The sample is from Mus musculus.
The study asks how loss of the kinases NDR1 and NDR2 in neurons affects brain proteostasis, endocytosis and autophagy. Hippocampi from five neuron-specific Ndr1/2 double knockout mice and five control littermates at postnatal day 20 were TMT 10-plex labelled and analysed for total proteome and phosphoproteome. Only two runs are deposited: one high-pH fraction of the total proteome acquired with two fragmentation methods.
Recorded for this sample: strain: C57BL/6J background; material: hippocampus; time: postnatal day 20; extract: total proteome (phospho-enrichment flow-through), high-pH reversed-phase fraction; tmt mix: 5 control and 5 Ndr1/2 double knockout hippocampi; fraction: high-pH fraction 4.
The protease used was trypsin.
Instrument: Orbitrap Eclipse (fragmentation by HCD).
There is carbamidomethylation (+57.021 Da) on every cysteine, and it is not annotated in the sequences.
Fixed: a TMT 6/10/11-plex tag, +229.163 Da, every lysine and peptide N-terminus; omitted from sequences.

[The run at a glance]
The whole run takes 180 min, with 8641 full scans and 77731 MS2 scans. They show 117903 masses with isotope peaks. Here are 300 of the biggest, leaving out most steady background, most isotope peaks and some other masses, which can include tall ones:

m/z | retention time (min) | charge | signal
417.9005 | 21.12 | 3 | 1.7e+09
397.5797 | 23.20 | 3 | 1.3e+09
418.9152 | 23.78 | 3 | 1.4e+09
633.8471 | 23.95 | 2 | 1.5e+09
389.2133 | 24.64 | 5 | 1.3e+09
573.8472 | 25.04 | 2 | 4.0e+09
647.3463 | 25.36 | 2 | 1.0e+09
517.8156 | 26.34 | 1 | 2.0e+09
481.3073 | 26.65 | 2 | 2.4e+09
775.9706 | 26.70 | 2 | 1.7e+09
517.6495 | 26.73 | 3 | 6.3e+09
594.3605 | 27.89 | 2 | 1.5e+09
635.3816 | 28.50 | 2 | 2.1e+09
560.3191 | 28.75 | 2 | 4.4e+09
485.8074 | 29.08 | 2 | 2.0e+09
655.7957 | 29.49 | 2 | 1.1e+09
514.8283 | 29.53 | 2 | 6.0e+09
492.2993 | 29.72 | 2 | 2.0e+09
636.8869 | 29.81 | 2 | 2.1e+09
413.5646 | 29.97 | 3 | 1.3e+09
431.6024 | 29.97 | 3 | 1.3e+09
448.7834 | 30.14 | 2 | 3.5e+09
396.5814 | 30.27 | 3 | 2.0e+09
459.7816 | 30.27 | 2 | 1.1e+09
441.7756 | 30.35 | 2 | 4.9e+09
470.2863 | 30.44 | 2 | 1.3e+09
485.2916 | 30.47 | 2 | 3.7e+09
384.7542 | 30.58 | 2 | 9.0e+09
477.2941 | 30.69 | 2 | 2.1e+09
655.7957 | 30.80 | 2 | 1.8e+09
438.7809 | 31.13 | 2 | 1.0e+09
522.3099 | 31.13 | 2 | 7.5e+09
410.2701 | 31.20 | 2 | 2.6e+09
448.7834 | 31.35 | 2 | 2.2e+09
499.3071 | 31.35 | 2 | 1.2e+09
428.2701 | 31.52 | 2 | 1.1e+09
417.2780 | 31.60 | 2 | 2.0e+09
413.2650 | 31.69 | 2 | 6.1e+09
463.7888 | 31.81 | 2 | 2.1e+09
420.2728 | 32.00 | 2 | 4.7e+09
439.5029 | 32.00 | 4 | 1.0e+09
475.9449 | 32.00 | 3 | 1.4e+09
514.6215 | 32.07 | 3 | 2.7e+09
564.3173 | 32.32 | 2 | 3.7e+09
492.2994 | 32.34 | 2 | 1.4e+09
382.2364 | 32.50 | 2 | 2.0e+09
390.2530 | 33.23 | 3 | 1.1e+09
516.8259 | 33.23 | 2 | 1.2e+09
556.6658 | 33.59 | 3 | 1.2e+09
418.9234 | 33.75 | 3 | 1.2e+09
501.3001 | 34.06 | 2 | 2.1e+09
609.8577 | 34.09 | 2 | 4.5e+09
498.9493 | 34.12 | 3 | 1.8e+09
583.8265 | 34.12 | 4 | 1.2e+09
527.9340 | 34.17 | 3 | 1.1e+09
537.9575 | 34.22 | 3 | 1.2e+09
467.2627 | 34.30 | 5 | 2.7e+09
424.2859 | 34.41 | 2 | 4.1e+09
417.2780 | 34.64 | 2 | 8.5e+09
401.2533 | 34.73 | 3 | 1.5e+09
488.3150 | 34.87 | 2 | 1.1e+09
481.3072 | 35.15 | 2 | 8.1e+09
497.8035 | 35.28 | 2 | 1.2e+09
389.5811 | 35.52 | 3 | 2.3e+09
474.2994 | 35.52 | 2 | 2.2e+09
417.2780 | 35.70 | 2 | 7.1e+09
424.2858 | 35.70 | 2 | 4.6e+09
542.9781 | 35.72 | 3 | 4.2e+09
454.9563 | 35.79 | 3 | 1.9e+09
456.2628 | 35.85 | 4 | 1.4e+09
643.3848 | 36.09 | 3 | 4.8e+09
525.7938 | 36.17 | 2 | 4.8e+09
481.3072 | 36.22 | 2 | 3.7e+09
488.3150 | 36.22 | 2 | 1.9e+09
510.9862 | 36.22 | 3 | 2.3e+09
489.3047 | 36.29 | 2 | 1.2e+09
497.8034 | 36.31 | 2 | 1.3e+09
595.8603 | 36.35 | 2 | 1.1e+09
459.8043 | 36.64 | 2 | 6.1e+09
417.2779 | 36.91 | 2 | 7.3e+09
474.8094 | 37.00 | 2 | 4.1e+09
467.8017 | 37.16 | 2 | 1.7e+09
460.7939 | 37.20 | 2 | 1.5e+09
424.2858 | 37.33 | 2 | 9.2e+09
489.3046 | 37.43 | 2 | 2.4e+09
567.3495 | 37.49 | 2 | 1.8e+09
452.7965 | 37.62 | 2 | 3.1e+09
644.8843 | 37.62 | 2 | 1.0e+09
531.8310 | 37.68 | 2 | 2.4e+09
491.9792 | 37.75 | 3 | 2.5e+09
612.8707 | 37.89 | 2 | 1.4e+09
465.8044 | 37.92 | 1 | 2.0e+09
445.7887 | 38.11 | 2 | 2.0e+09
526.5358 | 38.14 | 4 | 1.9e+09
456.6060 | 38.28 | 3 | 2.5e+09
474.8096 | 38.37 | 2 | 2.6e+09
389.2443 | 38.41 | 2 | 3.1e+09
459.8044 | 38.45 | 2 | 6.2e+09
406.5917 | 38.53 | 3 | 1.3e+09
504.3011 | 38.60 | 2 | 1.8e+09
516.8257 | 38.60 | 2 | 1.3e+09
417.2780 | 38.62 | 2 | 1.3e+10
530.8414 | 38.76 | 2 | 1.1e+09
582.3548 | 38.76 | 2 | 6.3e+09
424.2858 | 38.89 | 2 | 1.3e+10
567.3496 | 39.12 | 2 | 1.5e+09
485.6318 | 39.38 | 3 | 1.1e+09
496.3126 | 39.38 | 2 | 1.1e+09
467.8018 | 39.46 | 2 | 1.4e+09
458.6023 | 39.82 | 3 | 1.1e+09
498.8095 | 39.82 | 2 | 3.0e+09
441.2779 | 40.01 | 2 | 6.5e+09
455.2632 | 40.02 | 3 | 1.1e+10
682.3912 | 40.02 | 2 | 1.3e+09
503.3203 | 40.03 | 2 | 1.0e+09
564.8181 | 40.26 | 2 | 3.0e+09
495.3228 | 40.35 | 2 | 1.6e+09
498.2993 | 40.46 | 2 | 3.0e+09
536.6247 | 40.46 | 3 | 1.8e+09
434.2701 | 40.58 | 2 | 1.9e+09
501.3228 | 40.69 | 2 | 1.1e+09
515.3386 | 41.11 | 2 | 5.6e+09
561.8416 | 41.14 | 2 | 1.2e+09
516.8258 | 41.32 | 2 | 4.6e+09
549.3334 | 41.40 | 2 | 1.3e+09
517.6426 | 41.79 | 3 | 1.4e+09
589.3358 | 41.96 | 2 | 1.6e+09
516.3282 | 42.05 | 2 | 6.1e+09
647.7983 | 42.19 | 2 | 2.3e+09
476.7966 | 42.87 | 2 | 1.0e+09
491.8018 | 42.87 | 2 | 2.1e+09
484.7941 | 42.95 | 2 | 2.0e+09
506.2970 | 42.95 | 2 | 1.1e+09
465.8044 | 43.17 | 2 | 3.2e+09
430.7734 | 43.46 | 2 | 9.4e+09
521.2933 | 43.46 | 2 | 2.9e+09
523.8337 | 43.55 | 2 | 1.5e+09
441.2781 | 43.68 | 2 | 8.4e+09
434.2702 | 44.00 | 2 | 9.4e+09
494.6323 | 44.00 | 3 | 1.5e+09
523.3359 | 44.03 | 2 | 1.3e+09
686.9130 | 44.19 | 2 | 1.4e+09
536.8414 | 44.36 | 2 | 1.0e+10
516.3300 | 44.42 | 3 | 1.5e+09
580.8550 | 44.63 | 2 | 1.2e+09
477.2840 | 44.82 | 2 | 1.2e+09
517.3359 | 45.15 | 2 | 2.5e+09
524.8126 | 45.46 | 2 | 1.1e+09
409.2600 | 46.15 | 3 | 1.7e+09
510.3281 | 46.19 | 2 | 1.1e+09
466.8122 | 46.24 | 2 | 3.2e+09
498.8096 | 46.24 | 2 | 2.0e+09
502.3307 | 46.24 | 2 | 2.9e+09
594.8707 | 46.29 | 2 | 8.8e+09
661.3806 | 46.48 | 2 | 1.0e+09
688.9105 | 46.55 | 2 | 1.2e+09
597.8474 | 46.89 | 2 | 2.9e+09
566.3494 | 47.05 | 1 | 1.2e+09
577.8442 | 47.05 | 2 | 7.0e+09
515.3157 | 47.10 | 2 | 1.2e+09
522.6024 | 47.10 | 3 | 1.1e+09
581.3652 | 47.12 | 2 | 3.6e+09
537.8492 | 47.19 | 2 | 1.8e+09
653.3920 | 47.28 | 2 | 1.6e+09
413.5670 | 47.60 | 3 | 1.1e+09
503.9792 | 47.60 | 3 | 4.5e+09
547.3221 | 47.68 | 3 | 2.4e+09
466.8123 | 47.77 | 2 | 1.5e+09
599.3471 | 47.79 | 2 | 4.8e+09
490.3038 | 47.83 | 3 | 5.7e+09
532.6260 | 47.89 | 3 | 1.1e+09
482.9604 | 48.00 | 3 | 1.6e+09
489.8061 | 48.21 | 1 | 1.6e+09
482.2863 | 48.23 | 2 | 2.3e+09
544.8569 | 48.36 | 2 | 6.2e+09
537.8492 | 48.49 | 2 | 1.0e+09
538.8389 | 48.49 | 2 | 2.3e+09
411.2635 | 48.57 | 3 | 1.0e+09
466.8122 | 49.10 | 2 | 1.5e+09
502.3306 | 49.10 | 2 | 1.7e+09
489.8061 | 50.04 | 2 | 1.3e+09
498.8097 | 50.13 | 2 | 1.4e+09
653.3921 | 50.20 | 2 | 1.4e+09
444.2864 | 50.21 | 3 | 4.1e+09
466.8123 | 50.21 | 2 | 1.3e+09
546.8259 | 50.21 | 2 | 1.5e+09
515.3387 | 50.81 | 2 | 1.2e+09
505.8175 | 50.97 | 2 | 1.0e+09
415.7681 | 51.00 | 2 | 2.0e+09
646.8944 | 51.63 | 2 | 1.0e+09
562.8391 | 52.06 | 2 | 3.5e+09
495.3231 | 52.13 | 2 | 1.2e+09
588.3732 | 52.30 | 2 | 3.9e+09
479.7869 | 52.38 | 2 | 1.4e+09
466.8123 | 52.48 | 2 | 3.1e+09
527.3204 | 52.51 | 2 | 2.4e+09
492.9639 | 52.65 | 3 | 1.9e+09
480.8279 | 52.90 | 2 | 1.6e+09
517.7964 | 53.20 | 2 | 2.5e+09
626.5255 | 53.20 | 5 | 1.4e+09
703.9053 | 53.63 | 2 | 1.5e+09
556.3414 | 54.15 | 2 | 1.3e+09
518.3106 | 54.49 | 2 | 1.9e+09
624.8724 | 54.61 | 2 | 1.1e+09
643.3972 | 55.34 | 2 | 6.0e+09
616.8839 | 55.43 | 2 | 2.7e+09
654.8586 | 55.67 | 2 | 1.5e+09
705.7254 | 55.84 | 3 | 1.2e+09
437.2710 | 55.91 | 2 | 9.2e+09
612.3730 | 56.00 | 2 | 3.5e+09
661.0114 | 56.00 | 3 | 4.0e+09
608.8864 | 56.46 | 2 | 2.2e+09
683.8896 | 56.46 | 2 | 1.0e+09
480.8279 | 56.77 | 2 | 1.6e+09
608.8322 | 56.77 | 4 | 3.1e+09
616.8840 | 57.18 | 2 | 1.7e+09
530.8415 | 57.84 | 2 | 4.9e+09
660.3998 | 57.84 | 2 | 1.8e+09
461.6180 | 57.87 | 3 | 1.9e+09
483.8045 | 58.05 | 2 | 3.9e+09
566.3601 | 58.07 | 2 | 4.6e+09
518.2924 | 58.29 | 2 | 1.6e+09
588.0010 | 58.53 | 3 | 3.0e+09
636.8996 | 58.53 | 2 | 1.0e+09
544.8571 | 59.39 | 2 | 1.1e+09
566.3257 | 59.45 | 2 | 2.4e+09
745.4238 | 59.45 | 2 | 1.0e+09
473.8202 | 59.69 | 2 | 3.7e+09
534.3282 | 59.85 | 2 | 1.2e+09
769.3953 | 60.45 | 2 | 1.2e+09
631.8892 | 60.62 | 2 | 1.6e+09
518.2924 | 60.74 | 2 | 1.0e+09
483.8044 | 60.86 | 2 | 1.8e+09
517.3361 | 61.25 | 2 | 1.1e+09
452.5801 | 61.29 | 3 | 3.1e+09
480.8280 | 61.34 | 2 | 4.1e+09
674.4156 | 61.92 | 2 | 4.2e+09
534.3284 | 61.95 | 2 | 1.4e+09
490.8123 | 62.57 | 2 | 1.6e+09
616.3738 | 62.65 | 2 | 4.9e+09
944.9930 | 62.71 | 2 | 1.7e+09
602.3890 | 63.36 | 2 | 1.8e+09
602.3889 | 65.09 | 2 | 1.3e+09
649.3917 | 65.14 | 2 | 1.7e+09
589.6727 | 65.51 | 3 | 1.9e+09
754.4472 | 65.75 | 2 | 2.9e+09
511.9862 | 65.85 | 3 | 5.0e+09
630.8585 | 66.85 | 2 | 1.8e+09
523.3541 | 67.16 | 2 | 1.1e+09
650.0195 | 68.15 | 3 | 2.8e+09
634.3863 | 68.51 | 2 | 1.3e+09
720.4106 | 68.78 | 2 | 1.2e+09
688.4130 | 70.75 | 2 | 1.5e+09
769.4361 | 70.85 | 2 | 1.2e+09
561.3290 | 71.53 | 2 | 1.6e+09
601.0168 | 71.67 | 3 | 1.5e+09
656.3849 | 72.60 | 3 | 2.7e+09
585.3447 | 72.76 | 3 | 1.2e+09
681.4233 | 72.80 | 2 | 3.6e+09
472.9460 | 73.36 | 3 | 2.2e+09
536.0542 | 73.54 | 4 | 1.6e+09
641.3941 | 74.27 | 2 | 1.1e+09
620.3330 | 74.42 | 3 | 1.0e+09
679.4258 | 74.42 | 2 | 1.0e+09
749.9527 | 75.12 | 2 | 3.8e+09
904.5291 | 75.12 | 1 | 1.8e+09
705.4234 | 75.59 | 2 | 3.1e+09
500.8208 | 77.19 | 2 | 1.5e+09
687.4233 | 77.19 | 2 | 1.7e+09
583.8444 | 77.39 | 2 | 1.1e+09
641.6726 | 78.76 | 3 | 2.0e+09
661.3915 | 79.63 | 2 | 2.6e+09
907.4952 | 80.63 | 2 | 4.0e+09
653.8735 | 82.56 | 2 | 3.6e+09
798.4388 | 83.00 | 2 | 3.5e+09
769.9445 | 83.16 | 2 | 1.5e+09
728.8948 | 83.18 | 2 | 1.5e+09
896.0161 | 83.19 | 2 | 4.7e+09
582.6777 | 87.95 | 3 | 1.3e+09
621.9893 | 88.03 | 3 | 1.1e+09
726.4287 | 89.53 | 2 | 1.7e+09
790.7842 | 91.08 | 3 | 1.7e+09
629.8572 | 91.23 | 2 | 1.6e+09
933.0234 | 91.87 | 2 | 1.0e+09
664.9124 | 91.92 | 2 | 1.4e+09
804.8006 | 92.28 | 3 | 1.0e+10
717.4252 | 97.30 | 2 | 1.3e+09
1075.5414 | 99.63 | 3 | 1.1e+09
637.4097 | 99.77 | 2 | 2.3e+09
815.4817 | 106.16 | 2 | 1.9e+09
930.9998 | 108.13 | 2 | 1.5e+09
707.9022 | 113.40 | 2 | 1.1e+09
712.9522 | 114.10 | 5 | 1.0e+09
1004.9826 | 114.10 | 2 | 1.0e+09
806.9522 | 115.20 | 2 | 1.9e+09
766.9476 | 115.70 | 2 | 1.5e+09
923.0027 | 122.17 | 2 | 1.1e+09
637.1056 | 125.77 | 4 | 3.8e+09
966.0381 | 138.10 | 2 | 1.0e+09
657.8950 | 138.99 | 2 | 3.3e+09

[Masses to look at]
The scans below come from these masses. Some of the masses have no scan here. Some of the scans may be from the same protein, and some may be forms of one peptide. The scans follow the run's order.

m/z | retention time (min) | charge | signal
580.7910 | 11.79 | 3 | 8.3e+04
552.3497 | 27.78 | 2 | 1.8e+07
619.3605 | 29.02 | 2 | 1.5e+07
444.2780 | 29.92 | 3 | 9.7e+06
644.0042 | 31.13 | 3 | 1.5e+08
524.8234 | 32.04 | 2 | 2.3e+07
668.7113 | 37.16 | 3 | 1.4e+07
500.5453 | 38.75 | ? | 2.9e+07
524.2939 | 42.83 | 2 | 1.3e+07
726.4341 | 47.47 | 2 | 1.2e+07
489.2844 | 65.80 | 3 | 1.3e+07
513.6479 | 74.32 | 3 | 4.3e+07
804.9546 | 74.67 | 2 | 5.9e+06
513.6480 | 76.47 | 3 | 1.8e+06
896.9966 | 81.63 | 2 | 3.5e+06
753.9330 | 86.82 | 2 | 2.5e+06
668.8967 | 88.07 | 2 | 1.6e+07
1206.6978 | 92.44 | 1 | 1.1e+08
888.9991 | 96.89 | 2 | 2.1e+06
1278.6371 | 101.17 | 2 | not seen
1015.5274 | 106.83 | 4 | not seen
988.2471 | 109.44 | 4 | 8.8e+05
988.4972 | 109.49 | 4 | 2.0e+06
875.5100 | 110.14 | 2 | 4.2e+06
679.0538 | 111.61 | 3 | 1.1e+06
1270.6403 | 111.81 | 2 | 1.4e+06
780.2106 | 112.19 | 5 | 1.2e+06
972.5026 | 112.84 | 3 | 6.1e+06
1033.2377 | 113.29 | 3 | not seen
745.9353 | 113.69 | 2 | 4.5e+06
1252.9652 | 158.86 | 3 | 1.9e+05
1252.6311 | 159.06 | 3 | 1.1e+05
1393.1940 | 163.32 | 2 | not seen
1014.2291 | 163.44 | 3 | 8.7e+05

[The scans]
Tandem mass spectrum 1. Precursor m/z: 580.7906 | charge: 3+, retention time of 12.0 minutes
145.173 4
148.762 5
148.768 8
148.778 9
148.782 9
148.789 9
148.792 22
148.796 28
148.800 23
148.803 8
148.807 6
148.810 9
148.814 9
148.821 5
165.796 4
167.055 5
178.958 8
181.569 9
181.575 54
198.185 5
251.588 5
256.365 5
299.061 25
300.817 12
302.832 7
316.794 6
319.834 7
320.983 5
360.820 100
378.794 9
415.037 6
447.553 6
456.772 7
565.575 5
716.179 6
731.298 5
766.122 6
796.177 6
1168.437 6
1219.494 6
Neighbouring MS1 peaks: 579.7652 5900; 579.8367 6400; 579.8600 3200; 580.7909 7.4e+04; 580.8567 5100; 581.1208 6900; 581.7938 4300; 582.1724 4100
Top hit: unknown

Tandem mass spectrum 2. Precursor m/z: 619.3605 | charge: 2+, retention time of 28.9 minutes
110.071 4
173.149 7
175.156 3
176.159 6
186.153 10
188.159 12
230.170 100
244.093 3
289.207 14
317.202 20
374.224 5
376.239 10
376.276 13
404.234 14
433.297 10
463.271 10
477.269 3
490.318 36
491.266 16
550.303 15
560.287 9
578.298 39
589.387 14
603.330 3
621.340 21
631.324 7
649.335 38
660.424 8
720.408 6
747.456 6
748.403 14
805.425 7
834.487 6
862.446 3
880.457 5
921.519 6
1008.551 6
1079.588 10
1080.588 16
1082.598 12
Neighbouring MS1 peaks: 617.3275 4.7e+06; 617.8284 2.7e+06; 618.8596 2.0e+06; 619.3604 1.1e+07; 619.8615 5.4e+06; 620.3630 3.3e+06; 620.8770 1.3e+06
Top hit: SSSSAVGGK
Match probability: 99%
Matched peaks: 376.276 y(1)+; 433.297 y(2)+; 490.318 y(3)+; 589.387 y(4)+; 660.424 y(5)+; 747.456 y(6)+; 834.487 y(7)+; 921.519 y(8)+; 317.202 b(1)+; 404.234 b(2)+; 491.266 b(3)+; 578.298 b(4)+; 649.335 b(5)+; 748.403 b(6)+; 805.425 b(7)+; 862.446 b(8)+; 560.287 b(4)-H2O+; 631.324 b(5)-H2O+; 289.207 a(1)+; 376.239 a(2)+; 463.271 a(3)+; 550.303 a(4)+; 621.340 a(5)+; 720.408 a(6)+; 230.170 whole tag

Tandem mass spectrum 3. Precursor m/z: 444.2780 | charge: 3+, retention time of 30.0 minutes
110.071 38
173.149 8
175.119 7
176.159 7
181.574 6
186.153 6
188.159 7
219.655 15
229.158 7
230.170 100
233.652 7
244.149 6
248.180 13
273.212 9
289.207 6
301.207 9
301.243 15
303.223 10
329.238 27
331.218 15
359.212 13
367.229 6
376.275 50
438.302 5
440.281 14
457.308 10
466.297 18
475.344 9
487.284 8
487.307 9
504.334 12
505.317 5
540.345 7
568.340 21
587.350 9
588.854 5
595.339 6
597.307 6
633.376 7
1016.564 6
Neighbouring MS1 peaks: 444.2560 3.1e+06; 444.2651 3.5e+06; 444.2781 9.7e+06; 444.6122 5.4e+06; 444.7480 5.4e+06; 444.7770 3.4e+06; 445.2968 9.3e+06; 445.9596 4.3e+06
Top hit: ARQLEQK
Match probability: 99%
Matched peaks: 376.275 y(1)+; 504.334 y(2)+; 633.376 y(3)+; 301.207 b(1)+; 457.308 b(2)+; 229.158 b(2)++; 487.307 y(2)-NH3+; 440.281 b(2)-NH3+; 568.340 b(3)-NH3+; 273.212 a(1)+; 230.170 whole tag

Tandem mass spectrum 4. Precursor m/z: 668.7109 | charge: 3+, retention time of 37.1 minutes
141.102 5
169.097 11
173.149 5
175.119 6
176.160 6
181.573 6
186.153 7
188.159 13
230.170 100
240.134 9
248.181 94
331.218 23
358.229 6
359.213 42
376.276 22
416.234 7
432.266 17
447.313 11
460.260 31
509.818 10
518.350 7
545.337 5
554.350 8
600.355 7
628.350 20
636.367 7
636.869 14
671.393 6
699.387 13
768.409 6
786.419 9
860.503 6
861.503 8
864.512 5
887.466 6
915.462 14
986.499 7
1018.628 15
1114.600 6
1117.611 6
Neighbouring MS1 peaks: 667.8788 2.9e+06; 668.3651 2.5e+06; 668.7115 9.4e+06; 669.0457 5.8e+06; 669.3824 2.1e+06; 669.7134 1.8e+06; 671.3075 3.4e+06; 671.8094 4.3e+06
Top hit: unidentified

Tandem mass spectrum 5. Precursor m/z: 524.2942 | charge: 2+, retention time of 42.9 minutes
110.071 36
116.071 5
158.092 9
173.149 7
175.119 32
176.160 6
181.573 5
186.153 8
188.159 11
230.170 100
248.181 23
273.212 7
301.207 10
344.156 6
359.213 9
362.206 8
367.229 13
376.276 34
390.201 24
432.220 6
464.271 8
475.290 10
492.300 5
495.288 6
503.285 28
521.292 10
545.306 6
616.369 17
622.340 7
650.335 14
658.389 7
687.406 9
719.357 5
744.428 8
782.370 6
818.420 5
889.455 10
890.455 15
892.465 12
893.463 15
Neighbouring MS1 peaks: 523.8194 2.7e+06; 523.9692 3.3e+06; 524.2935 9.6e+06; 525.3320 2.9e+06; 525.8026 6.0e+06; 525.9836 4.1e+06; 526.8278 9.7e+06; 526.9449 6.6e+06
Top hit: CLIAGER
Match probability: 99%
Matched peaks: 175.119 y(1)+; 432.220 y(4)+; 545.306 y(5)+; 658.389 y(6)+; 390.201 b(1)+; 503.285 b(2)+; 616.369 b(3)+; 687.406 b(4)+; 744.428 b(5)+; 158.092 y(1)-NH3+; 344.156 y(3)-NH3+; 362.206 a(1)+; 475.290 a(2)+; 230.170 whole tag

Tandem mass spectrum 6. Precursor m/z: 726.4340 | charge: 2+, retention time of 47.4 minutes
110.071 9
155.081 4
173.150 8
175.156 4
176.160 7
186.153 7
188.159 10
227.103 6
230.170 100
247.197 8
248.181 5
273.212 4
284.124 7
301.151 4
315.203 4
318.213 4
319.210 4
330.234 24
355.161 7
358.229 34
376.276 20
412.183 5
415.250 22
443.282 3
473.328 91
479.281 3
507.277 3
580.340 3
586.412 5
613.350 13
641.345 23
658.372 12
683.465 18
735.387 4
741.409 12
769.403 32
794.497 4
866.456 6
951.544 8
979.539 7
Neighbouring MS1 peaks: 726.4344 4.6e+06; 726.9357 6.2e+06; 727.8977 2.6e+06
Top hit: QGPEQPLPK
Match probability: 99%
Matched peaks: 376.276 y(1)+; 473.328 y(2)+; 586.412 y(3)+; 683.465 y(4)+; 358.229 b(1)+; 415.250 b(2)+; 641.345 b(4)+; 769.403 b(5)+; 866.456 b(6)+; 979.539 b(7)+; 794.497 y(5)-NH3+; 330.234 a(1)+; 613.350 a(4)+; 741.409 a(5)+; 951.544 a(7)+; 155.081 internal GP; 227.103 internal PE; 284.124 internal GPE; 355.161 internal PEQ; 412.183 internal GPEQ; 230.170 whole tag

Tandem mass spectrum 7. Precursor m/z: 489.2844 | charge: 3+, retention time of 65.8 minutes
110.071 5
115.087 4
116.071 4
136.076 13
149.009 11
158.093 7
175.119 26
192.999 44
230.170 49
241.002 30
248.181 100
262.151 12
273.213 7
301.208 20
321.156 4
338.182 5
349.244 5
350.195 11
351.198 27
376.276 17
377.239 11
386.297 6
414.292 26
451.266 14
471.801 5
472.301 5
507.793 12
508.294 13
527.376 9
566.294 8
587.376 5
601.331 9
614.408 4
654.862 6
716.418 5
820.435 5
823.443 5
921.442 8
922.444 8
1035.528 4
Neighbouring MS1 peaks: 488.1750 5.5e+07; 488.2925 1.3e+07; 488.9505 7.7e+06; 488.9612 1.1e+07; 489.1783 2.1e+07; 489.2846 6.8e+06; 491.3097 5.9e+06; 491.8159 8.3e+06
Top hit: AILSERDLYR as its M+1 isotope
Match probability: 99%
Matched peaks: 175.119 y(1)+; 338.182 y(2)+; 451.266 y(3)+; 566.294 y(4)+; 301.208 b(1)+; 414.292 b(2)+; 527.376 b(3)+; 614.408 b(4)+; 507.793 b(7)++; 158.093 y(1)-NH3+; 321.156 y(2)-NH3+; 921.442 y(7)-NH3+; 273.213 a(1)+; 386.297 a(2)+; 136.076 immonium Y; 230.170 whole tag; 508.294 b(7)++ M+1; 922.444 y(7)-NH3+ M+1

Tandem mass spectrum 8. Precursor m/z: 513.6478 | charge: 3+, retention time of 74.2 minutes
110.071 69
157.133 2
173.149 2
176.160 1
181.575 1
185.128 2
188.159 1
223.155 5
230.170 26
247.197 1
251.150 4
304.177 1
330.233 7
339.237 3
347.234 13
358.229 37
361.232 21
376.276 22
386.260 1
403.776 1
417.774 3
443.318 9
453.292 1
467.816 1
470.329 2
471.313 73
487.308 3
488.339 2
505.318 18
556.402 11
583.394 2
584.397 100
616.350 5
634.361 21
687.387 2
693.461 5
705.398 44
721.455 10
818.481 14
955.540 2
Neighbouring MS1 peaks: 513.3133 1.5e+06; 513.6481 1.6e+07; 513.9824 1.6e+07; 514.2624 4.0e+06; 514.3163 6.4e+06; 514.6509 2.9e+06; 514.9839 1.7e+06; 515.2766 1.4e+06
Top hit: QLLHLAEEK
Match probability: 99%
Matched peaks: 376.276 y(1)+; 505.318 y(2)+; 634.361 y(3)+; 705.398 y(4)+; 818.481 y(5)+; 955.540 y(6)+; 358.229 b(1)+; 471.313 b(2)+; 584.397 b(3)+; 721.455 b(4)+; 361.232 b(4)++; 417.774 b(5)++; 453.292 b(6)++; 487.308 y(2)-H2O+; 616.350 y(3)-H2O+; 687.387 y(4)-H2O+; 330.233 a(1)+; 443.318 a(2)+; 556.402 a(3)+; 693.461 a(4)+; 157.133 internal LA-CO; 185.128 internal LA; 223.155 internal LH-CO; 251.150 internal LH; 110.071 immonium H; 230.170 whole tag

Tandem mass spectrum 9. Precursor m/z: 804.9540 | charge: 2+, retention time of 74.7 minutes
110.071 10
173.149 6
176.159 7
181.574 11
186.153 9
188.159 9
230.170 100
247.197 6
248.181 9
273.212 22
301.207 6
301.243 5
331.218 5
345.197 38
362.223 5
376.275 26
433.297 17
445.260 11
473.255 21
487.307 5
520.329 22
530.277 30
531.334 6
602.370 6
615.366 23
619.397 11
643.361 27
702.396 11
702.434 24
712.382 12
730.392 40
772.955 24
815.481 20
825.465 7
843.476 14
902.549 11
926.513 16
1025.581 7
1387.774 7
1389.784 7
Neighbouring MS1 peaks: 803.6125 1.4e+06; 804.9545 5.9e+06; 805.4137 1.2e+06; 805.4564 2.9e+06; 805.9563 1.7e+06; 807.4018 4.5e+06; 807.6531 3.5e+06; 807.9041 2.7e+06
Top hit: DQGLSIM(+15.99)VSGK
Match probability: 99%
Matched peaks: 376.275 y(1)+; 433.297 y(2)+; 520.329 y(3)+; 619.397 y(4)+; 345.197 b(1)+; 473.255 b(2)+; 530.277 b(3)+; 643.361 b(4)+; 730.392 b(5)+; 843.476 b(6)+; 602.370 y(4)-NH3+; 702.434 y(5)-CH4SO+; 902.549 y(7)-CH4SO+; 712.382 b(5)-H2O+; 825.465 b(6)-H2O+; 926.513 b(7)-CH4SO+; 1025.581 b(8)-CH4SO+; 445.260 a(2)+; 615.366 a(4)+; 702.396 a(5)+; 815.481 a(6)+; 772.955 precursor-CH4SO++; 230.170 whole tag

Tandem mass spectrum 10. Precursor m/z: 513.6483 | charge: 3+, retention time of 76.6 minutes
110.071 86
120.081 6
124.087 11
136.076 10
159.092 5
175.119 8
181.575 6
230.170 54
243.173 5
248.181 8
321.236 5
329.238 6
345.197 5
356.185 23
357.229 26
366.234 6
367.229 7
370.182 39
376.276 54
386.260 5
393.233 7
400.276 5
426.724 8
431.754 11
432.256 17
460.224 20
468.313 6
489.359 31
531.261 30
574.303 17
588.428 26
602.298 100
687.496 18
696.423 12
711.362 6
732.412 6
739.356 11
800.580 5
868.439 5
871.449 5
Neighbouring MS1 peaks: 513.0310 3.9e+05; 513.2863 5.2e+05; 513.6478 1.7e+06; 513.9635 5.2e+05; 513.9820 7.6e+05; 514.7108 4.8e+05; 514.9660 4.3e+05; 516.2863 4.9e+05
Top hit: DDAAHLVVLK
Match probability: 99%
Matched peaks: 376.276 y(1)+; 489.359 y(2)+; 588.428 y(3)+; 687.496 y(4)+; 800.580 y(5)+; 345.197 b(1)+; 460.224 b(2)+; 531.261 b(3)+; 602.298 b(4)+; 739.356 b(5)+; 370.182 b(5)++; 426.724 b(6)++; 574.303 a(4)+; 711.362 a(5)+; 110.071 immonium H; 230.170 whole tag

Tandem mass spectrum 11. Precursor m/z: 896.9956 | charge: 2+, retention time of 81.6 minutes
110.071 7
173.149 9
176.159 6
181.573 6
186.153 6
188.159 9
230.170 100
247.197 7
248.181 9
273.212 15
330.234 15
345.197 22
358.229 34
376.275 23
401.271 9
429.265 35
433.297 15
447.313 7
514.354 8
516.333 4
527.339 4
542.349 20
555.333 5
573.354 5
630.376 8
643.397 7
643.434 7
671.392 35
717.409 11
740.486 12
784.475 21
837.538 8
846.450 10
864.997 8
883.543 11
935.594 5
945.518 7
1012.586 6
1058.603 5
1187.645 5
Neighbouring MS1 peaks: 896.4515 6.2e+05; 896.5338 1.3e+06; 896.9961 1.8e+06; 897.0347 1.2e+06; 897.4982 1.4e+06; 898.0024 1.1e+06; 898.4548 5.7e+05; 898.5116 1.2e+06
Top hit: QAIELVESGGM(+15.99)GK
Match probability: 99%
Matched peaks: 376.275 y(1)+; 433.297 y(2)+; 358.229 b(1)+; 429.265 b(2)+; 542.349 b(3)+; 671.392 b(4)+; 784.475 b(5)+; 883.543 b(6)+; 1012.586 b(7)+; 516.333 y(3)-CH4SO+; 573.354 y(4)-CH4SO+; 630.376 y(5)-CH4SO+; 717.409 y(6)-CH4SO+; 846.450 y(7)-CH4SO+; 945.518 y(8)-CH4SO+; 1058.603 y(9)-CH4SO+; 1187.645 y(10)-CH4SO+; 330.234 a(1)+; 401.271 a(2)+; 514.354 a(3)+; 643.397 a(4)+; 864.997 precursor-CH4SO++; 230.170 whole tag

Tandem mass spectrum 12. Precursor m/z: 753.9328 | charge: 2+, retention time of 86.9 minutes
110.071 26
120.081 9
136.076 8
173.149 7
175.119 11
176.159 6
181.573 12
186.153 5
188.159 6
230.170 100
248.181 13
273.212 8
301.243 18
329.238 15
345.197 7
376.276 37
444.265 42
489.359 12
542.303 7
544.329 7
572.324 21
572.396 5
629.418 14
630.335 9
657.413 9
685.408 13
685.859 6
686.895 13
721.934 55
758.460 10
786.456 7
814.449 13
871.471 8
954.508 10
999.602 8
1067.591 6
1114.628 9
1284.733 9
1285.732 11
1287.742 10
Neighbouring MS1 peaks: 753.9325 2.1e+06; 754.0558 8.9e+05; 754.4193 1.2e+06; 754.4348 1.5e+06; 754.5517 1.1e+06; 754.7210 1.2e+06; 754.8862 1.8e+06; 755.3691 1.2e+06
Top hit: VDQLEGM(+15.99)LK
Match probability: 99%
Matched peaks: 376.276 y(1)+; 489.359 y(2)+; 329.238 b(1)+; 444.265 b(2)+; 572.324 b(3)+; 685.408 b(4)+; 814.449 b(5)+; 871.471 b(6)+; 572.396 y(3)-CH4SO+; 629.418 y(4)-CH4SO+; 758.460 y(5)-CH4SO+; 999.602 y(7)-CH4SO+; 1114.628 y(8)-CH4SO+; 954.508 b(7)-CH4SO+; 1067.591 b(8)-CH4SO+; 301.243 a(1)+; 544.329 a(3)+; 657.413 a(4)+; 786.456 a(5)+; 721.934 precursor-CH4SO++; 230.170 whole tag

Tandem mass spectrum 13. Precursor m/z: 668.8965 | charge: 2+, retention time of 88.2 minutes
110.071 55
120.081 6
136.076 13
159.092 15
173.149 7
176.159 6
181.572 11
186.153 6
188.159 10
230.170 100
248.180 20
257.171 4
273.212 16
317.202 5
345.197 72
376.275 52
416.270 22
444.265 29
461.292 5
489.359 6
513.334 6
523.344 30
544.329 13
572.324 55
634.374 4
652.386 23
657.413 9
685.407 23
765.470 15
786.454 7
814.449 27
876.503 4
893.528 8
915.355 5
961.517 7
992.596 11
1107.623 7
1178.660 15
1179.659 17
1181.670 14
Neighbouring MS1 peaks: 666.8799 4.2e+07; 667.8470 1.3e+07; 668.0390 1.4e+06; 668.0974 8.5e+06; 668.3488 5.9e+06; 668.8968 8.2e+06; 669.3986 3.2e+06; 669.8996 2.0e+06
Top hit: DVQLEFK
Match probability: 99%
Matched peaks: 376.275 y(1)+; 523.344 y(2)+; 652.386 y(3)+; 765.470 y(4)+; 893.528 y(5)+; 992.596 y(6)+; 345.197 b(1)+; 444.265 b(2)+; 572.324 b(3)+; 685.407 b(4)+; 814.449 b(5)+; 961.517 b(6)+; 634.374 y(3)-H2O+; 876.503 y(5)-NH3+; 317.202 a(1)+; 416.270 a(2)+; 544.329 a(3)+; 657.413 a(4)+; 786.454 a(5)+; 120.081 immonium F; 230.170 whole tag

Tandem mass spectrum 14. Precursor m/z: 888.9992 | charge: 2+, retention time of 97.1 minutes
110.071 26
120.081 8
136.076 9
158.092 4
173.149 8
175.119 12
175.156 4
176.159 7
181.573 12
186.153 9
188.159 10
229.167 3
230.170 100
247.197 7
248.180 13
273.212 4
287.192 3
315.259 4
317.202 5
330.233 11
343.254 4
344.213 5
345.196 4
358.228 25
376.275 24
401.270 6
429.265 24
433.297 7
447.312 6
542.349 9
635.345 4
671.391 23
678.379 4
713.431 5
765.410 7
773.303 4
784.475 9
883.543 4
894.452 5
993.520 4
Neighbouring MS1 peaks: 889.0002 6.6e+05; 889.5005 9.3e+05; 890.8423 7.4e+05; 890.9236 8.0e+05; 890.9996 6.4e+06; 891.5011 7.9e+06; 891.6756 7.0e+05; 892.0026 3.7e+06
Against scan 11, the neutral mass is about 15.99 Da lighter. Recurring here: that scan's b(1)+, b(2)+, b(3)+, b(4)+, b(5)+, b(6)+, y(1)+ and y(2)+.
Top hit: QAIELVESGGMGK
Match probability: 99%
Matched peaks: 376.275 y(1)+; 433.297 y(2)+; 678.379 y(5)+; 765.410 y(6)+; 894.452 y(7)+; 993.520 y(8)+; 358.228 b(1)+; 429.265 b(2)+; 542.349 b(3)+; 671.391 b(4)+; 784.475 b(5)+; 883.543 b(6)+; 330.233 a(1)+; 401.270 a(2)+; 230.170 whole tag

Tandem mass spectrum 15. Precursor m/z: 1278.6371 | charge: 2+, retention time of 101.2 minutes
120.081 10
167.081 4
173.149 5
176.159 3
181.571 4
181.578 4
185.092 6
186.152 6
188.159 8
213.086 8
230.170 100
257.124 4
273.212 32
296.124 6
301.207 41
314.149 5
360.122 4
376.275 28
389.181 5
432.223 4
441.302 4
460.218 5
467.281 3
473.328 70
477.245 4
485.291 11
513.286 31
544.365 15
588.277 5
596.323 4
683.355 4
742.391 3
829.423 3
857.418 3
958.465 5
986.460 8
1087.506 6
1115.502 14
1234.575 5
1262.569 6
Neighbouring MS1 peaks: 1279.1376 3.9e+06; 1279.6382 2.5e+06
Top hit: APDM(+15.99)SSSEEFPSFGAQVAPK
Match probability: 90%
Matched peaks: 376.275 y(1)+; 473.328 y(2)+; 544.365 y(3)+; 301.207 b(1)+; 513.286 b(3)+; 596.323 b(4)-CH4SO+; 683.355 b(5)-CH4SO+; 857.418 b(7)-CH4SO+; 986.460 b(8)-CH4SO+; 1115.502 b(9)-CH4SO+; 1262.569 b(10)-CH4SO+; 273.212 a(1)+; 485.291 a(3)+; 167.081 internal PS-H2O; 185.092 internal PS; 213.086 internal PD; 257.124 internal GAQ; 360.122 internal PDM(+15.99); 389.181 internal PSFG; 460.218 internal PSFGA; 588.277 internal PSFGAQ; 120.081 immonium F; 230.170 whole tag

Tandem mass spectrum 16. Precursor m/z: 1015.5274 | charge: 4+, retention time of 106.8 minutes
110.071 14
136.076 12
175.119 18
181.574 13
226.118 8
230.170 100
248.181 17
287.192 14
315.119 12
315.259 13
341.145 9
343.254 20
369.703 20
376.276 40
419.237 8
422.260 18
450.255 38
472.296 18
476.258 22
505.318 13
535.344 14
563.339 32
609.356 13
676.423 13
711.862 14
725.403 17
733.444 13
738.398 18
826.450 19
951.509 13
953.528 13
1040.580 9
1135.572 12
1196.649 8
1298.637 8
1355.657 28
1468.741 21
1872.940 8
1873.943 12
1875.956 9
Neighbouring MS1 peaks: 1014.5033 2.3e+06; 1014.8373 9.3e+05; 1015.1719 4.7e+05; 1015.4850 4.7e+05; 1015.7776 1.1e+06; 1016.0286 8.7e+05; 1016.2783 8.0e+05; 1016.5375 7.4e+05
Top hit: LEHEVNIQFPDKDDGNQPQDQITITGYEK
Match probability: 90%
Matched peaks: 376.276 y(1)+; 505.318 y(2)+; 725.403 y(4)+; 826.450 y(5)+; 1040.580 y(7)+; 343.254 b(1)+; 472.296 b(2)+; 609.356 b(3)+; 738.398 b(4)+; 369.703 b(4)++; 419.237 b(5)++; 951.509 b(6)+; 476.258 b(6)++; 315.259 a(1)+; 341.145 internal PQD; 110.071 immonium H; 136.076 immonium Y; 230.170 whole tag

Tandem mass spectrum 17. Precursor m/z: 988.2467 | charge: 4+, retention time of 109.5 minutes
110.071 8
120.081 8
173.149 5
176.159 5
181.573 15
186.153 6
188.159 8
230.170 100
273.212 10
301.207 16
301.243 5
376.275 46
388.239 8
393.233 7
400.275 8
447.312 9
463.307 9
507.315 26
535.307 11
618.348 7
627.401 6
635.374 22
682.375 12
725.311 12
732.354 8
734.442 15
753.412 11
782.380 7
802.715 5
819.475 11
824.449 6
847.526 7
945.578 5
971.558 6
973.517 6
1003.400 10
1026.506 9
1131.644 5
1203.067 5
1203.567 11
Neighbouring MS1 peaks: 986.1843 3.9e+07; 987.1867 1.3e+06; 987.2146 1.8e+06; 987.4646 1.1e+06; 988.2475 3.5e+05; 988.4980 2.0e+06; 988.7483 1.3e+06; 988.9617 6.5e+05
Top hit: ASFFAASDENHRPLSAASNSDQLEEQALVQMK
Match probability: 90%
Matched peaks: 376.275 y(1)+; 507.315 y(2)+; 635.374 y(3)+; 734.442 y(4)+; 847.526 y(5)+; 301.207 b(1)+; 388.239 b(2)+; 535.307 b(3)+; 682.375 b(4)+; 753.412 b(5)+; 824.449 b(6)+; 1026.506 b(8)+; 1203.067 b(21)++; 618.348 y(3)-NH3+; 273.212 a(1)+; 110.071 immonium H; 120.081 immonium F; 230.170 whole tag; 1203.567 b(21)++ M+1

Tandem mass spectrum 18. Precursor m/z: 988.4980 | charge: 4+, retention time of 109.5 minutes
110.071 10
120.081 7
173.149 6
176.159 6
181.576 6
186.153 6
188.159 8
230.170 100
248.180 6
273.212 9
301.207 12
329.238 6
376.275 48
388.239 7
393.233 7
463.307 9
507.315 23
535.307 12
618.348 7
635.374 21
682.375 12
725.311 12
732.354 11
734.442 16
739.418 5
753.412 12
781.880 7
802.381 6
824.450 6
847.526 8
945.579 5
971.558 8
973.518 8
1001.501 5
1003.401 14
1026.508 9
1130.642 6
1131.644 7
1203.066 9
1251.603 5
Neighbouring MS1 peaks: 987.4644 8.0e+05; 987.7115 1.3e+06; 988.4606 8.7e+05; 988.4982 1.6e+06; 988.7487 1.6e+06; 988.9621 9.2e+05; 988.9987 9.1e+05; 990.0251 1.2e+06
Top hit: ASFFAASDENHRPLSAASNSDQLEEQALVQMK as its M+1 isotope
Match probability: 90%
Matched peaks: 376.275 y(1)+; 507.315 y(2)+; 635.374 y(3)+; 734.442 y(4)+; 847.526 y(5)+; 301.207 b(1)+; 388.239 b(2)+; 535.307 b(3)+; 682.375 b(4)+; 753.412 b(5)+; 824.450 b(6)+; 1026.508 b(8)+; 781.880 b(12)++; 1001.501 b(17)++; 1203.066 b(21)++; 802.381 b(21)+++; 618.348 y(3)-NH3+; 273.212 a(1)+; 110.071 immonium H; 120.081 immonium F; 230.170 whole tag

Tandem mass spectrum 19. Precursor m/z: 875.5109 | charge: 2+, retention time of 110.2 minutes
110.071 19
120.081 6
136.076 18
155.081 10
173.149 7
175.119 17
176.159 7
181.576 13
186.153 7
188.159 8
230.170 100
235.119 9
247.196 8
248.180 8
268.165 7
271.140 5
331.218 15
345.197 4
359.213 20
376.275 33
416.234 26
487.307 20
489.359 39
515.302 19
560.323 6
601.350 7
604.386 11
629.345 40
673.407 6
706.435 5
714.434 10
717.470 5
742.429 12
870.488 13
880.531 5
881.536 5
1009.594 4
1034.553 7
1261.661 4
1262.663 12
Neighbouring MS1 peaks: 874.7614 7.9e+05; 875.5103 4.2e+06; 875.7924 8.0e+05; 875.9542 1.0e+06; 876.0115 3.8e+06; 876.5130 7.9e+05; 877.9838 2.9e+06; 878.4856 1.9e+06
Top hit: EGVNIQYLDLK
Match probability: 99%
Matched peaks: 376.275 y(1)+; 489.359 y(2)+; 604.386 y(3)+; 717.470 y(4)+; 880.531 y(5)+; 359.213 b(1)+; 416.234 b(2)+; 515.302 b(3)+; 629.345 b(4)+; 742.429 b(5)+; 870.488 b(6)+; 1261.661 b(9)+; 331.218 a(1)+; 487.307 a(3)+; 601.350 a(4)+; 714.434 a(5)+; 271.140 internal GVN; 136.076 immonium Y; 230.170 whole tag; 881.536 y(5)+ M+1

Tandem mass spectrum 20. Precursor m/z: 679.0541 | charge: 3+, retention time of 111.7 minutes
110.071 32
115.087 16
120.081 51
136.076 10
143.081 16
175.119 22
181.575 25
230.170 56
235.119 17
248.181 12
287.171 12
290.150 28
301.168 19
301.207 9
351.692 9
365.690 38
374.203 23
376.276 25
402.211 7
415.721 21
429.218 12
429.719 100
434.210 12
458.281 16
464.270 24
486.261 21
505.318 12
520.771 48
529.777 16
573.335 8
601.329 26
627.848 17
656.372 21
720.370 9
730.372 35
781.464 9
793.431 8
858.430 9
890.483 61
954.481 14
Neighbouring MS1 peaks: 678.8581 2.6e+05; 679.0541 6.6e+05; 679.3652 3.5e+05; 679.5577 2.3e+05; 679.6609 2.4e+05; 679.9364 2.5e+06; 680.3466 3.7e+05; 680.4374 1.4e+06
Top hit: VEPDRLLSDYIEK
Match probability: 90%
Matched peaks: 376.276 y(1)+; 505.318 y(2)+; 781.464 y(4)+; 458.281 b(2)+; 627.848 b(9)++; 136.076 immonium Y; 230.170 whole tag

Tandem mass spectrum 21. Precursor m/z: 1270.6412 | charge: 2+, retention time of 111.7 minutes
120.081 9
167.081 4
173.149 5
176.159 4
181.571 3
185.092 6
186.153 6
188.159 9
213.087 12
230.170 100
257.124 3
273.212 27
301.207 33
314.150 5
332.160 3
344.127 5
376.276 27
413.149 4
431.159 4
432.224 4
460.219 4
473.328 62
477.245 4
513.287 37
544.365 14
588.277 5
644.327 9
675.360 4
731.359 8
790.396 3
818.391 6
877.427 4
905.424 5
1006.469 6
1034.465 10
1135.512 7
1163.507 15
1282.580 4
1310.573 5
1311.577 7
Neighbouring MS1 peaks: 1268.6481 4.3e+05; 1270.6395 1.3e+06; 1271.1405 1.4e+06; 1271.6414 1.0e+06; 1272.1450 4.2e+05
Compared with scan 15, the neutral mass is about 15.99 Da lighter. The peaks in common include that scan's b(1)+, b(3)+, y(1)+, y(2)+ and y(3)+.
Top hit: APDMSSSEEFPSFGAQVAPK
Match probability: 99%
Matched peaks: 376.276 y(1)+; 473.328 y(2)+; 544.365 y(3)+; 301.207 b(1)+; 513.287 b(3)+; 644.327 b(4)+; 731.359 b(5)+; 818.391 b(6)+; 905.424 b(7)+; 1034.465 b(8)+; 1163.507 b(9)+; 1310.573 b(10)+; 273.212 a(1)+; 790.396 a(6)+; 877.427 a(7)+; 1006.469 a(8)+; 1135.512 a(9)+; 1282.580 a(10)+; 167.081 internal PS-H2O; 185.092 internal PS; 213.087 internal PD; 257.124 internal GAQ; 314.150 internal FPS-H2O; 332.160 internal FPS; 344.127 internal PDM; 431.159 internal PDMS; 460.219 internal PSFGA; 588.277 internal PSFGAQ; 120.081 immonium F; 230.170 whole tag; 1311.577 b(10)+ M+1

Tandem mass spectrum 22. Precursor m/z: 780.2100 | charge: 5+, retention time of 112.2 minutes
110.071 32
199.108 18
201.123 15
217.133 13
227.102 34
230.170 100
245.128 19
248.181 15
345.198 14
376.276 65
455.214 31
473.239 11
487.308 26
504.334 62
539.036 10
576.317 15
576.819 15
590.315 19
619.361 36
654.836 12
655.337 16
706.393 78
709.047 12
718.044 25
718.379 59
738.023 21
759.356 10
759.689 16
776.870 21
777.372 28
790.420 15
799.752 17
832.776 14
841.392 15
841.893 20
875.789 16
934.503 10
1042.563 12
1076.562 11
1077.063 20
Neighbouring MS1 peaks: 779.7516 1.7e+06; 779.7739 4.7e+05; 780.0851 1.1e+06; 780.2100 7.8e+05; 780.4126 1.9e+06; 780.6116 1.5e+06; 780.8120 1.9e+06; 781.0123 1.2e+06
Top hit: DRWINAGHEEDELKPFVEPELDISDQK
Match probability: 90%
Matched peaks: 376.276 y(1)+; 504.334 y(2)+; 619.361 y(3)+; 706.393 y(4)+; 934.503 y(6)+; 345.198 b(1)+; 1042.563 b(7)+; 590.315 b(8)++; 654.836 b(9)++; 776.870 b(11)++; 841.392 b(12)++; 1076.562 b(14)++; 718.044 b(14)+++; 487.308 y(2)-NH3+; 199.108 internal EP-CO; 201.123 internal IS; 217.133 internal PF-CO; 227.102 internal EP; 245.128 internal PF; 455.214 internal VEPE; 473.239 internal PFVE; 110.071 immonium H; 230.170 whole tag; 655.337 b(9)++ M+1; 718.379 b(14)+++ M+1; 777.372 b(11)++ M+1; 841.893 b(12)++ M+1; 1077.063 b(14)++ M+1

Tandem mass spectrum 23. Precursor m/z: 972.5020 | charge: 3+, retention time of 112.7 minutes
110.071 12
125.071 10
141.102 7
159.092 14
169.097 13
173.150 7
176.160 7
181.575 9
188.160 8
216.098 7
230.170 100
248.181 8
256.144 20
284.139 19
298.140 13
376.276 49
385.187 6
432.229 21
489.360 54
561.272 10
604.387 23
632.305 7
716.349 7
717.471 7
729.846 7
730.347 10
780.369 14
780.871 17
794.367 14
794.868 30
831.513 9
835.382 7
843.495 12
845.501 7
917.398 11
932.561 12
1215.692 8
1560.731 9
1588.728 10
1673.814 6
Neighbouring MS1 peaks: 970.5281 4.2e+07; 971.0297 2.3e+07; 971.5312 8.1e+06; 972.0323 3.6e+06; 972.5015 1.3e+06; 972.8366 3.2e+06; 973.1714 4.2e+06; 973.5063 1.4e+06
Top hit: SDECRGPASTPAELPWTNIDLK
Match probability: 99%
Matched peaks: 376.276 y(1)+; 489.360 y(2)+; 604.387 y(3)+; 717.471 y(4)+; 831.513 y(5)+; 932.561 y(6)+; 1215.692 y(8)+; 432.229 b(2)+; 561.272 b(3)+; 729.846 b(12)++; 794.367 b(13)++; 917.398 b(6)-NH3+; 298.140 internal PAE; 385.187 internal PWT; 159.092 immonium W; 230.170 whole tag; 730.347 b(12)++ M+1

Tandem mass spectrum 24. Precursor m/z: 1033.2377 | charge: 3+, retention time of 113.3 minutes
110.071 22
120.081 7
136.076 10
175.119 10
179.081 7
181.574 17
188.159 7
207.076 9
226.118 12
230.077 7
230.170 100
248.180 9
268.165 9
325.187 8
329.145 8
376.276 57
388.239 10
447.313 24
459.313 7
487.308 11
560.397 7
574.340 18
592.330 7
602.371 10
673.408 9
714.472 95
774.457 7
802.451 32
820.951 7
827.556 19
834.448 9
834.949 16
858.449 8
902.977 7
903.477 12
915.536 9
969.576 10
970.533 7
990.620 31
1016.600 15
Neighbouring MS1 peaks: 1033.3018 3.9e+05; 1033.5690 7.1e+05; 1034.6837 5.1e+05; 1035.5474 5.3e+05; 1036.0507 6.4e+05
Top hit: TGVSVEIPPSDSISETVILRGEPEK
Match probability: 90%
Matched peaks: 376.276 y(1)+; 602.371 y(3)+; 388.239 b(2)+; 487.308 b(3)+; 574.340 b(4)+; 673.408 b(5)+; 802.451 b(6)+; 915.536 b(7)+; 459.313 a(3)+; 774.457 a(6)+; 230.170 whole tag

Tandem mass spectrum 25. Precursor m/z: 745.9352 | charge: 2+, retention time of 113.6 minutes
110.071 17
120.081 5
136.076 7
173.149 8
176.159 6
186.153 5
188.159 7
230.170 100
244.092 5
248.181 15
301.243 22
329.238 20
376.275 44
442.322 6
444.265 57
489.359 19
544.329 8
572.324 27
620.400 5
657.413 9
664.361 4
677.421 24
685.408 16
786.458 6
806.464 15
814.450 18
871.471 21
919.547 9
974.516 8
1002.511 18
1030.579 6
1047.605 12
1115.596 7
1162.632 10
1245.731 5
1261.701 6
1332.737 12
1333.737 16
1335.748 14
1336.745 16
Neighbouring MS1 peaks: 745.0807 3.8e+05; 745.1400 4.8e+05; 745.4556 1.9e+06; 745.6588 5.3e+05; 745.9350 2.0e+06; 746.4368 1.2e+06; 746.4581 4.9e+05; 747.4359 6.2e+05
Relative to scan 12, this peptide measures about 16.00 Da lighter. Recurring here: that scan's b(1)+, b(2)+, b(3)+, b(4)+, b(5)+, b(6)+, y(1)+ and y(2)+.
Top hit: VDQLEGMLK
Match probability: 99%
Matched peaks: 376.275 y(1)+; 489.359 y(2)+; 620.400 y(3)+; 677.421 y(4)+; 806.464 y(5)+; 919.547 y(6)+; 1047.605 y(7)+; 1162.632 y(8)+; 329.238 b(1)+; 444.265 b(2)+; 572.324 b(3)+; 685.408 b(4)+; 814.450 b(5)+; 871.471 b(6)+; 1002.511 b(7)+; 1115.596 b(8)+; 1030.579 y(7)-NH3+; 301.243 a(1)+; 544.329 a(3)+; 657.413 a(4)+; 786.458 a(5)+; 974.516 a(7)+; 244.092 internal DQ; 230.170 whole tag

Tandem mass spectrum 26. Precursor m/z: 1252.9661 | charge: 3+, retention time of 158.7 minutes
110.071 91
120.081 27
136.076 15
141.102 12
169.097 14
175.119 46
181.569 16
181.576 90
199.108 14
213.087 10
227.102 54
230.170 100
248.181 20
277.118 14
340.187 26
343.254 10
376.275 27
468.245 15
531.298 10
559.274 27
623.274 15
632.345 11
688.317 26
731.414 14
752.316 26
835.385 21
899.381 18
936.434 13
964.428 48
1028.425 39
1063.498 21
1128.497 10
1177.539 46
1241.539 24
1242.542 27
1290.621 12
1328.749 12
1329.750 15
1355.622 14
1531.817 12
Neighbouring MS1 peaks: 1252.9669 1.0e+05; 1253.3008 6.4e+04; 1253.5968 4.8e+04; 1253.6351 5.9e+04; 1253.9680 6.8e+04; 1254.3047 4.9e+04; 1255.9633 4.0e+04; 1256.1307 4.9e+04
Top hit: M(+15.99)MDEFEVNIHVPAPELQSDTIAITGLAANLDR as its M+1 isotope
Match probability: 30%
Other contenders: MM(+15.99)DEFEVNIHVPAPELQSDTIAITGLAANLDR as its M+1 isotope, 25%
Matched peaks under the best match: 175.119 y(1)+; 1328.749 y(13)+; 623.274 b(3)+; 752.316 b(4)+; 899.381 b(5)+; 1028.425 b(6)+; 1241.539 b(8)+; 559.274 b(3)-CH4SO+; 688.317 b(4)-CH4SO+; 835.385 b(5)-CH4SO+; 964.428 b(6)-CH4SO+; 1063.498 b(7)-CH4SO+; 1177.539 b(8)-CH4SO+; 1290.621 b(9)-CH4SO+; 340.187 internal PEL; 468.245 internal PELQ; 110.071 immonium H; 120.081 immonium F; 230.170 whole tag; 1242.542 b(8)+ M+1; 1329.750 y(13)+ M+1

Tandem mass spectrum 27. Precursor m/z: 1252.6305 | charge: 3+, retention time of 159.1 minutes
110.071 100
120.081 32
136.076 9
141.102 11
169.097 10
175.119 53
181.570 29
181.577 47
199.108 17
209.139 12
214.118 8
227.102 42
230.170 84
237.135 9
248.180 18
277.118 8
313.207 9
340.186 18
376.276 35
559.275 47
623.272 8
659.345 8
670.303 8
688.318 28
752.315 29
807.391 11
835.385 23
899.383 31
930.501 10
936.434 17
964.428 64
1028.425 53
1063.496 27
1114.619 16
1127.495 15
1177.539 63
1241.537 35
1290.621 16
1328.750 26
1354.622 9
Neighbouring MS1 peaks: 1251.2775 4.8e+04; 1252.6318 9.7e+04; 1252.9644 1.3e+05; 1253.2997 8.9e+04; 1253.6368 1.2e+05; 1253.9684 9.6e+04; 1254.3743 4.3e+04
Top hit: MM(+15.99)DEFEVNIHVPAPELQSDTIAITGLAANLDR
Match probability: 50%
Other contenders: M(+15.99)MDEFEVNIHVPAPELQSDTIAITGLAANLDR, 35%
Matched peaks under the best match: 175.119 y(1)+; 659.345 y(6)+; 930.501 y(9)+; 1114.619 y(11)+; 1328.750 y(13)+; 623.272 b(3)+; 752.315 b(4)+; 899.383 b(5)+; 1028.425 b(6)+; 1127.495 b(7)+; 1241.537 b(8)+; 1354.622 b(9)+; 559.275 b(3)-CH4SO+; 688.318 b(4)-CH4SO+; 835.385 b(5)-CH4SO+; 964.428 b(6)-CH4SO+; 1063.496 b(7)-CH4SO+; 1177.539 b(8)-CH4SO+; 1290.621 b(9)-CH4SO+; 141.102 internal PA-CO; 169.097 internal PA; 199.108 internal PE-CO; 209.139 internal HV-CO; 214.118 internal VN; 227.102 internal PE; 237.135 internal HV; 277.118 internal EF; 340.186 internal PEL; 670.303 internal PELQSD; 110.071 immonium H; 120.081 immonium F; 230.170 whole tag

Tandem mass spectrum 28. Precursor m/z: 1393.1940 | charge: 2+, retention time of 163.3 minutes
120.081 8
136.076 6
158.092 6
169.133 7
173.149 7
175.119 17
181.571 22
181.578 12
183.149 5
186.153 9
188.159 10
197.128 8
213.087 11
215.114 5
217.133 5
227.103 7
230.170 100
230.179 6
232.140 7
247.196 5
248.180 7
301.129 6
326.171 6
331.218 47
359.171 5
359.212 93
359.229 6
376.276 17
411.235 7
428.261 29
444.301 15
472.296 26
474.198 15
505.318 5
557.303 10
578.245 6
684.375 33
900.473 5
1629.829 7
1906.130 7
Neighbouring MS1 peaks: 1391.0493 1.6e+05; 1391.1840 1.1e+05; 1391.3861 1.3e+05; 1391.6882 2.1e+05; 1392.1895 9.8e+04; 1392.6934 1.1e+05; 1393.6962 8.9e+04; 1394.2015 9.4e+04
Top hit: ELPDPFNDLSVGGWEITEEPVGR
Match probability: 90%
Matched peaks: 175.119 y(1)+; 232.140 y(2)+; 428.261 y(4)+; 557.303 y(5)+; 900.473 y(8)+; 359.212 b(1)+; 472.296 b(2)+; 684.375 b(4)+; 158.092 y(1)-NH3+; 215.114 y(2)-NH3+; 411.235 y(4)-NH3+; 331.218 a(1)+; 444.301 a(2)+; 169.133 internal PV-CO; 197.128 internal PV; 213.087 internal PD; 227.103 internal EP; 301.129 internal GGW; 326.171 internal LPD; 359.171 internal PFN; 474.198 internal DPFN; 120.081 immonium F; 230.170 whole tag

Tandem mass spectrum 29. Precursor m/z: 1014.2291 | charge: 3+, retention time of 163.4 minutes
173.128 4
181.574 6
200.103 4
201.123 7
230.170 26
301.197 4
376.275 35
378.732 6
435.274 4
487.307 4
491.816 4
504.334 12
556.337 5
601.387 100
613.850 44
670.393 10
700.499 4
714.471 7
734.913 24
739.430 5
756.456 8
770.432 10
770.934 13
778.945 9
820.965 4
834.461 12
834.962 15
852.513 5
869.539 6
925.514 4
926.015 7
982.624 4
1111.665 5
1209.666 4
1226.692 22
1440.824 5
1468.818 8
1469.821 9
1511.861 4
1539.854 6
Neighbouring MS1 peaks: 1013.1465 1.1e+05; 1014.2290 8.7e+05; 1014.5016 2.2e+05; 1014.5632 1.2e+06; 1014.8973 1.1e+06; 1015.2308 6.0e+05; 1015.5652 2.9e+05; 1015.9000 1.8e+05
Top hit: RIQEIIEDLEAQVTVECAIPQK
Match probability: 99%
Matched peaks: 376.275 y(1)+; 504.334 y(2)+; 601.387 y(3)+; 301.197 y(3)++; 714.471 y(4)+; 756.456 b(4)+; 378.732 b(4)++; 869.539 b(5)+; 435.274 b(5)++; 982.624 b(6)+; 491.816 b(6)++; 1111.665 b(7)+; 556.337 b(7)++; 1226.692 b(8)+; 613.850 b(8)++; 670.393 b(9)++; 1468.818 b(10)+; 734.913 b(10)++; 1539.854 b(11)+; 770.432 b(11)++; 834.461 b(12)++; 487.307 y(2)-NH3+; 739.430 b(4)-NH3+; 852.513 b(5)-NH3+; 1209.666 b(8)-NH3+; 925.514 b(14)-H2O++; 1440.824 a(10)+; 1511.861 a(11)+; 173.128 internal VT-CO; 200.103 internal AQ; 201.123 internal VT; 230.170 whole tag; 770.934 b(11)++ M+1; 834.962 b(12)++ M+1; 926.015 b(14)-H2O++ M+1; 1469.821 b(10)+ M+1

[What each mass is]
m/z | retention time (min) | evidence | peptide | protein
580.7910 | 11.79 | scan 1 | unassigned | -
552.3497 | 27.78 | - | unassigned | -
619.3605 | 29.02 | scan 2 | SSSSAVGGK | Mark3
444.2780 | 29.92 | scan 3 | ARQLEQK | Slc9a1
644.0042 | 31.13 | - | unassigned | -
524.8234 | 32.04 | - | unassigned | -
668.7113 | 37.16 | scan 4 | unassigned | -
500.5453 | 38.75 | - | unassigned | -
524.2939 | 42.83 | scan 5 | CLIAGER | Slc9a1
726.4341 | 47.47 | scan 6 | QGPEQPLPK | Tecpr1
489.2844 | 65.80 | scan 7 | AILSERDLYR as its M+1 isotope | Akap8l
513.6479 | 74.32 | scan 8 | QLLHLAEEK | Hdlbp
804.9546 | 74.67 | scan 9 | DQGLSIM(+15.99)VSGK | Hdlbp
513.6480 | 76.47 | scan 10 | DDAAHLVVLK | Ccm2
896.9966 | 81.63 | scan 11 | QAIELVESGGM(+15.99)GK | Slc9a1
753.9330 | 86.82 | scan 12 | VDQLEGM(+15.99)LK | Sipa1l1
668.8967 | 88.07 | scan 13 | DVQLEFK | Tecpr1
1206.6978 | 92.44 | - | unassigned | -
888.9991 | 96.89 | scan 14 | QAIELVESGGMGK | Slc9a1
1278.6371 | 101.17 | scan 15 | APDM(+15.99)SSSEEFPSFGAQVAPK | Hdlbp
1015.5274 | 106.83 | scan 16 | LEHEVNIQFPDKDDGNQPQDQITITGYEK | Hdlbp
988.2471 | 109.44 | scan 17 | ASFFAASDENHRPLSAASNSDQLEEQALVQMK | Sipa1l1
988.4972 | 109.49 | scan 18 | ASFFAASDENHRPLSAASNSDQLEEQALVQMK as its M+1 isotope | Sipa1l1
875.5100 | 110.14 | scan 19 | EGVNIQYLDLK | Nup133
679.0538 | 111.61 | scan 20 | VEPDRLLSDYIEK | Ccm2
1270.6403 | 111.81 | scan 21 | APDMSSSEEFPSFGAQVAPK | Hdlbp
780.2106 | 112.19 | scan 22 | DRWINAGHEEDELKPFVEPELDISDQK | Mark3
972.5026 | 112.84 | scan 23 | SDECRGPASTPAELPWTNIDLK | Tecpr1
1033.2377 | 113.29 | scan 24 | TGVSVEIPPSDSISETVILRGEPEK | Hdlbp
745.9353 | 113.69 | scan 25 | VDQLEGMLK | Sipa1l1
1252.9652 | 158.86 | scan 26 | M(+15.99)MDEFEVNIHVPAPELQSDTIAITGLAANLDR as its M+1 isotope (only a guess) | Hdlbp, if the peptide is right
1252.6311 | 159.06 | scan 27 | MM(+15.99)DEFEVNIHVPAPELQSDTIAITGLAANLDR (site uncertain) | Hdlbp
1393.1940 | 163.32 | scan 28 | ELPDPFNDLSVGGWEITEEPVGR | Tecpr1
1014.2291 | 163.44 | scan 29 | RIQEIIEDLEAQVTVECAIPQK | Hdlbp

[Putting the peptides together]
- Scans 2 and 22: 2 peptides of MAP/microtubule affinity-regulating kinase 3 (Mark3, Q03141). These scans cover residues 304-330 and 455-463 of its 753 residues.
- Scans 3, 5, 11 and 14: 3 peptides of Sodium/hydrogen exchanger 1 (Slc9a1, Q61165). These scans cover residues 565-571, 588-600 and 677-683 of its 820 residues.
- Scans 6, 13, 23 and 28: 4 peptides of Tectonin beta-propeller repeat-containing protein 1 (Tecpr1, Q80VP0). These scans cover residues 30-36, 186-208, 424-432 and 477-498 of its 1166 residues.
- Scans 8, 9, 15, 16, 21, 24, 27 and 29: 7 peptides of Vigilin (Hdlbp, Q8VDJ3). These scans cover residues 122-132, 325-349, 715-723, 862-883, 998-1029, 1080-1108 and 1241-1260 of its 1268 residues. Scan 26 may belong here too.
- Scans 10 and 20: 2 peptides of Cerebral cavernous malformations protein 2 homolog (Ccm2, Q8K2Y9). These scans cover residues 53-65 and 147-156 of its 453 residues.
- Scans 12, 17, 18 and 25: 2 peptides of Signal-induced proliferation-associated 1-like protein 1 (Sipa1l1, Q8C0T5). These scans cover residues 1673-1704 and 1719-1727 of its 1782 residues.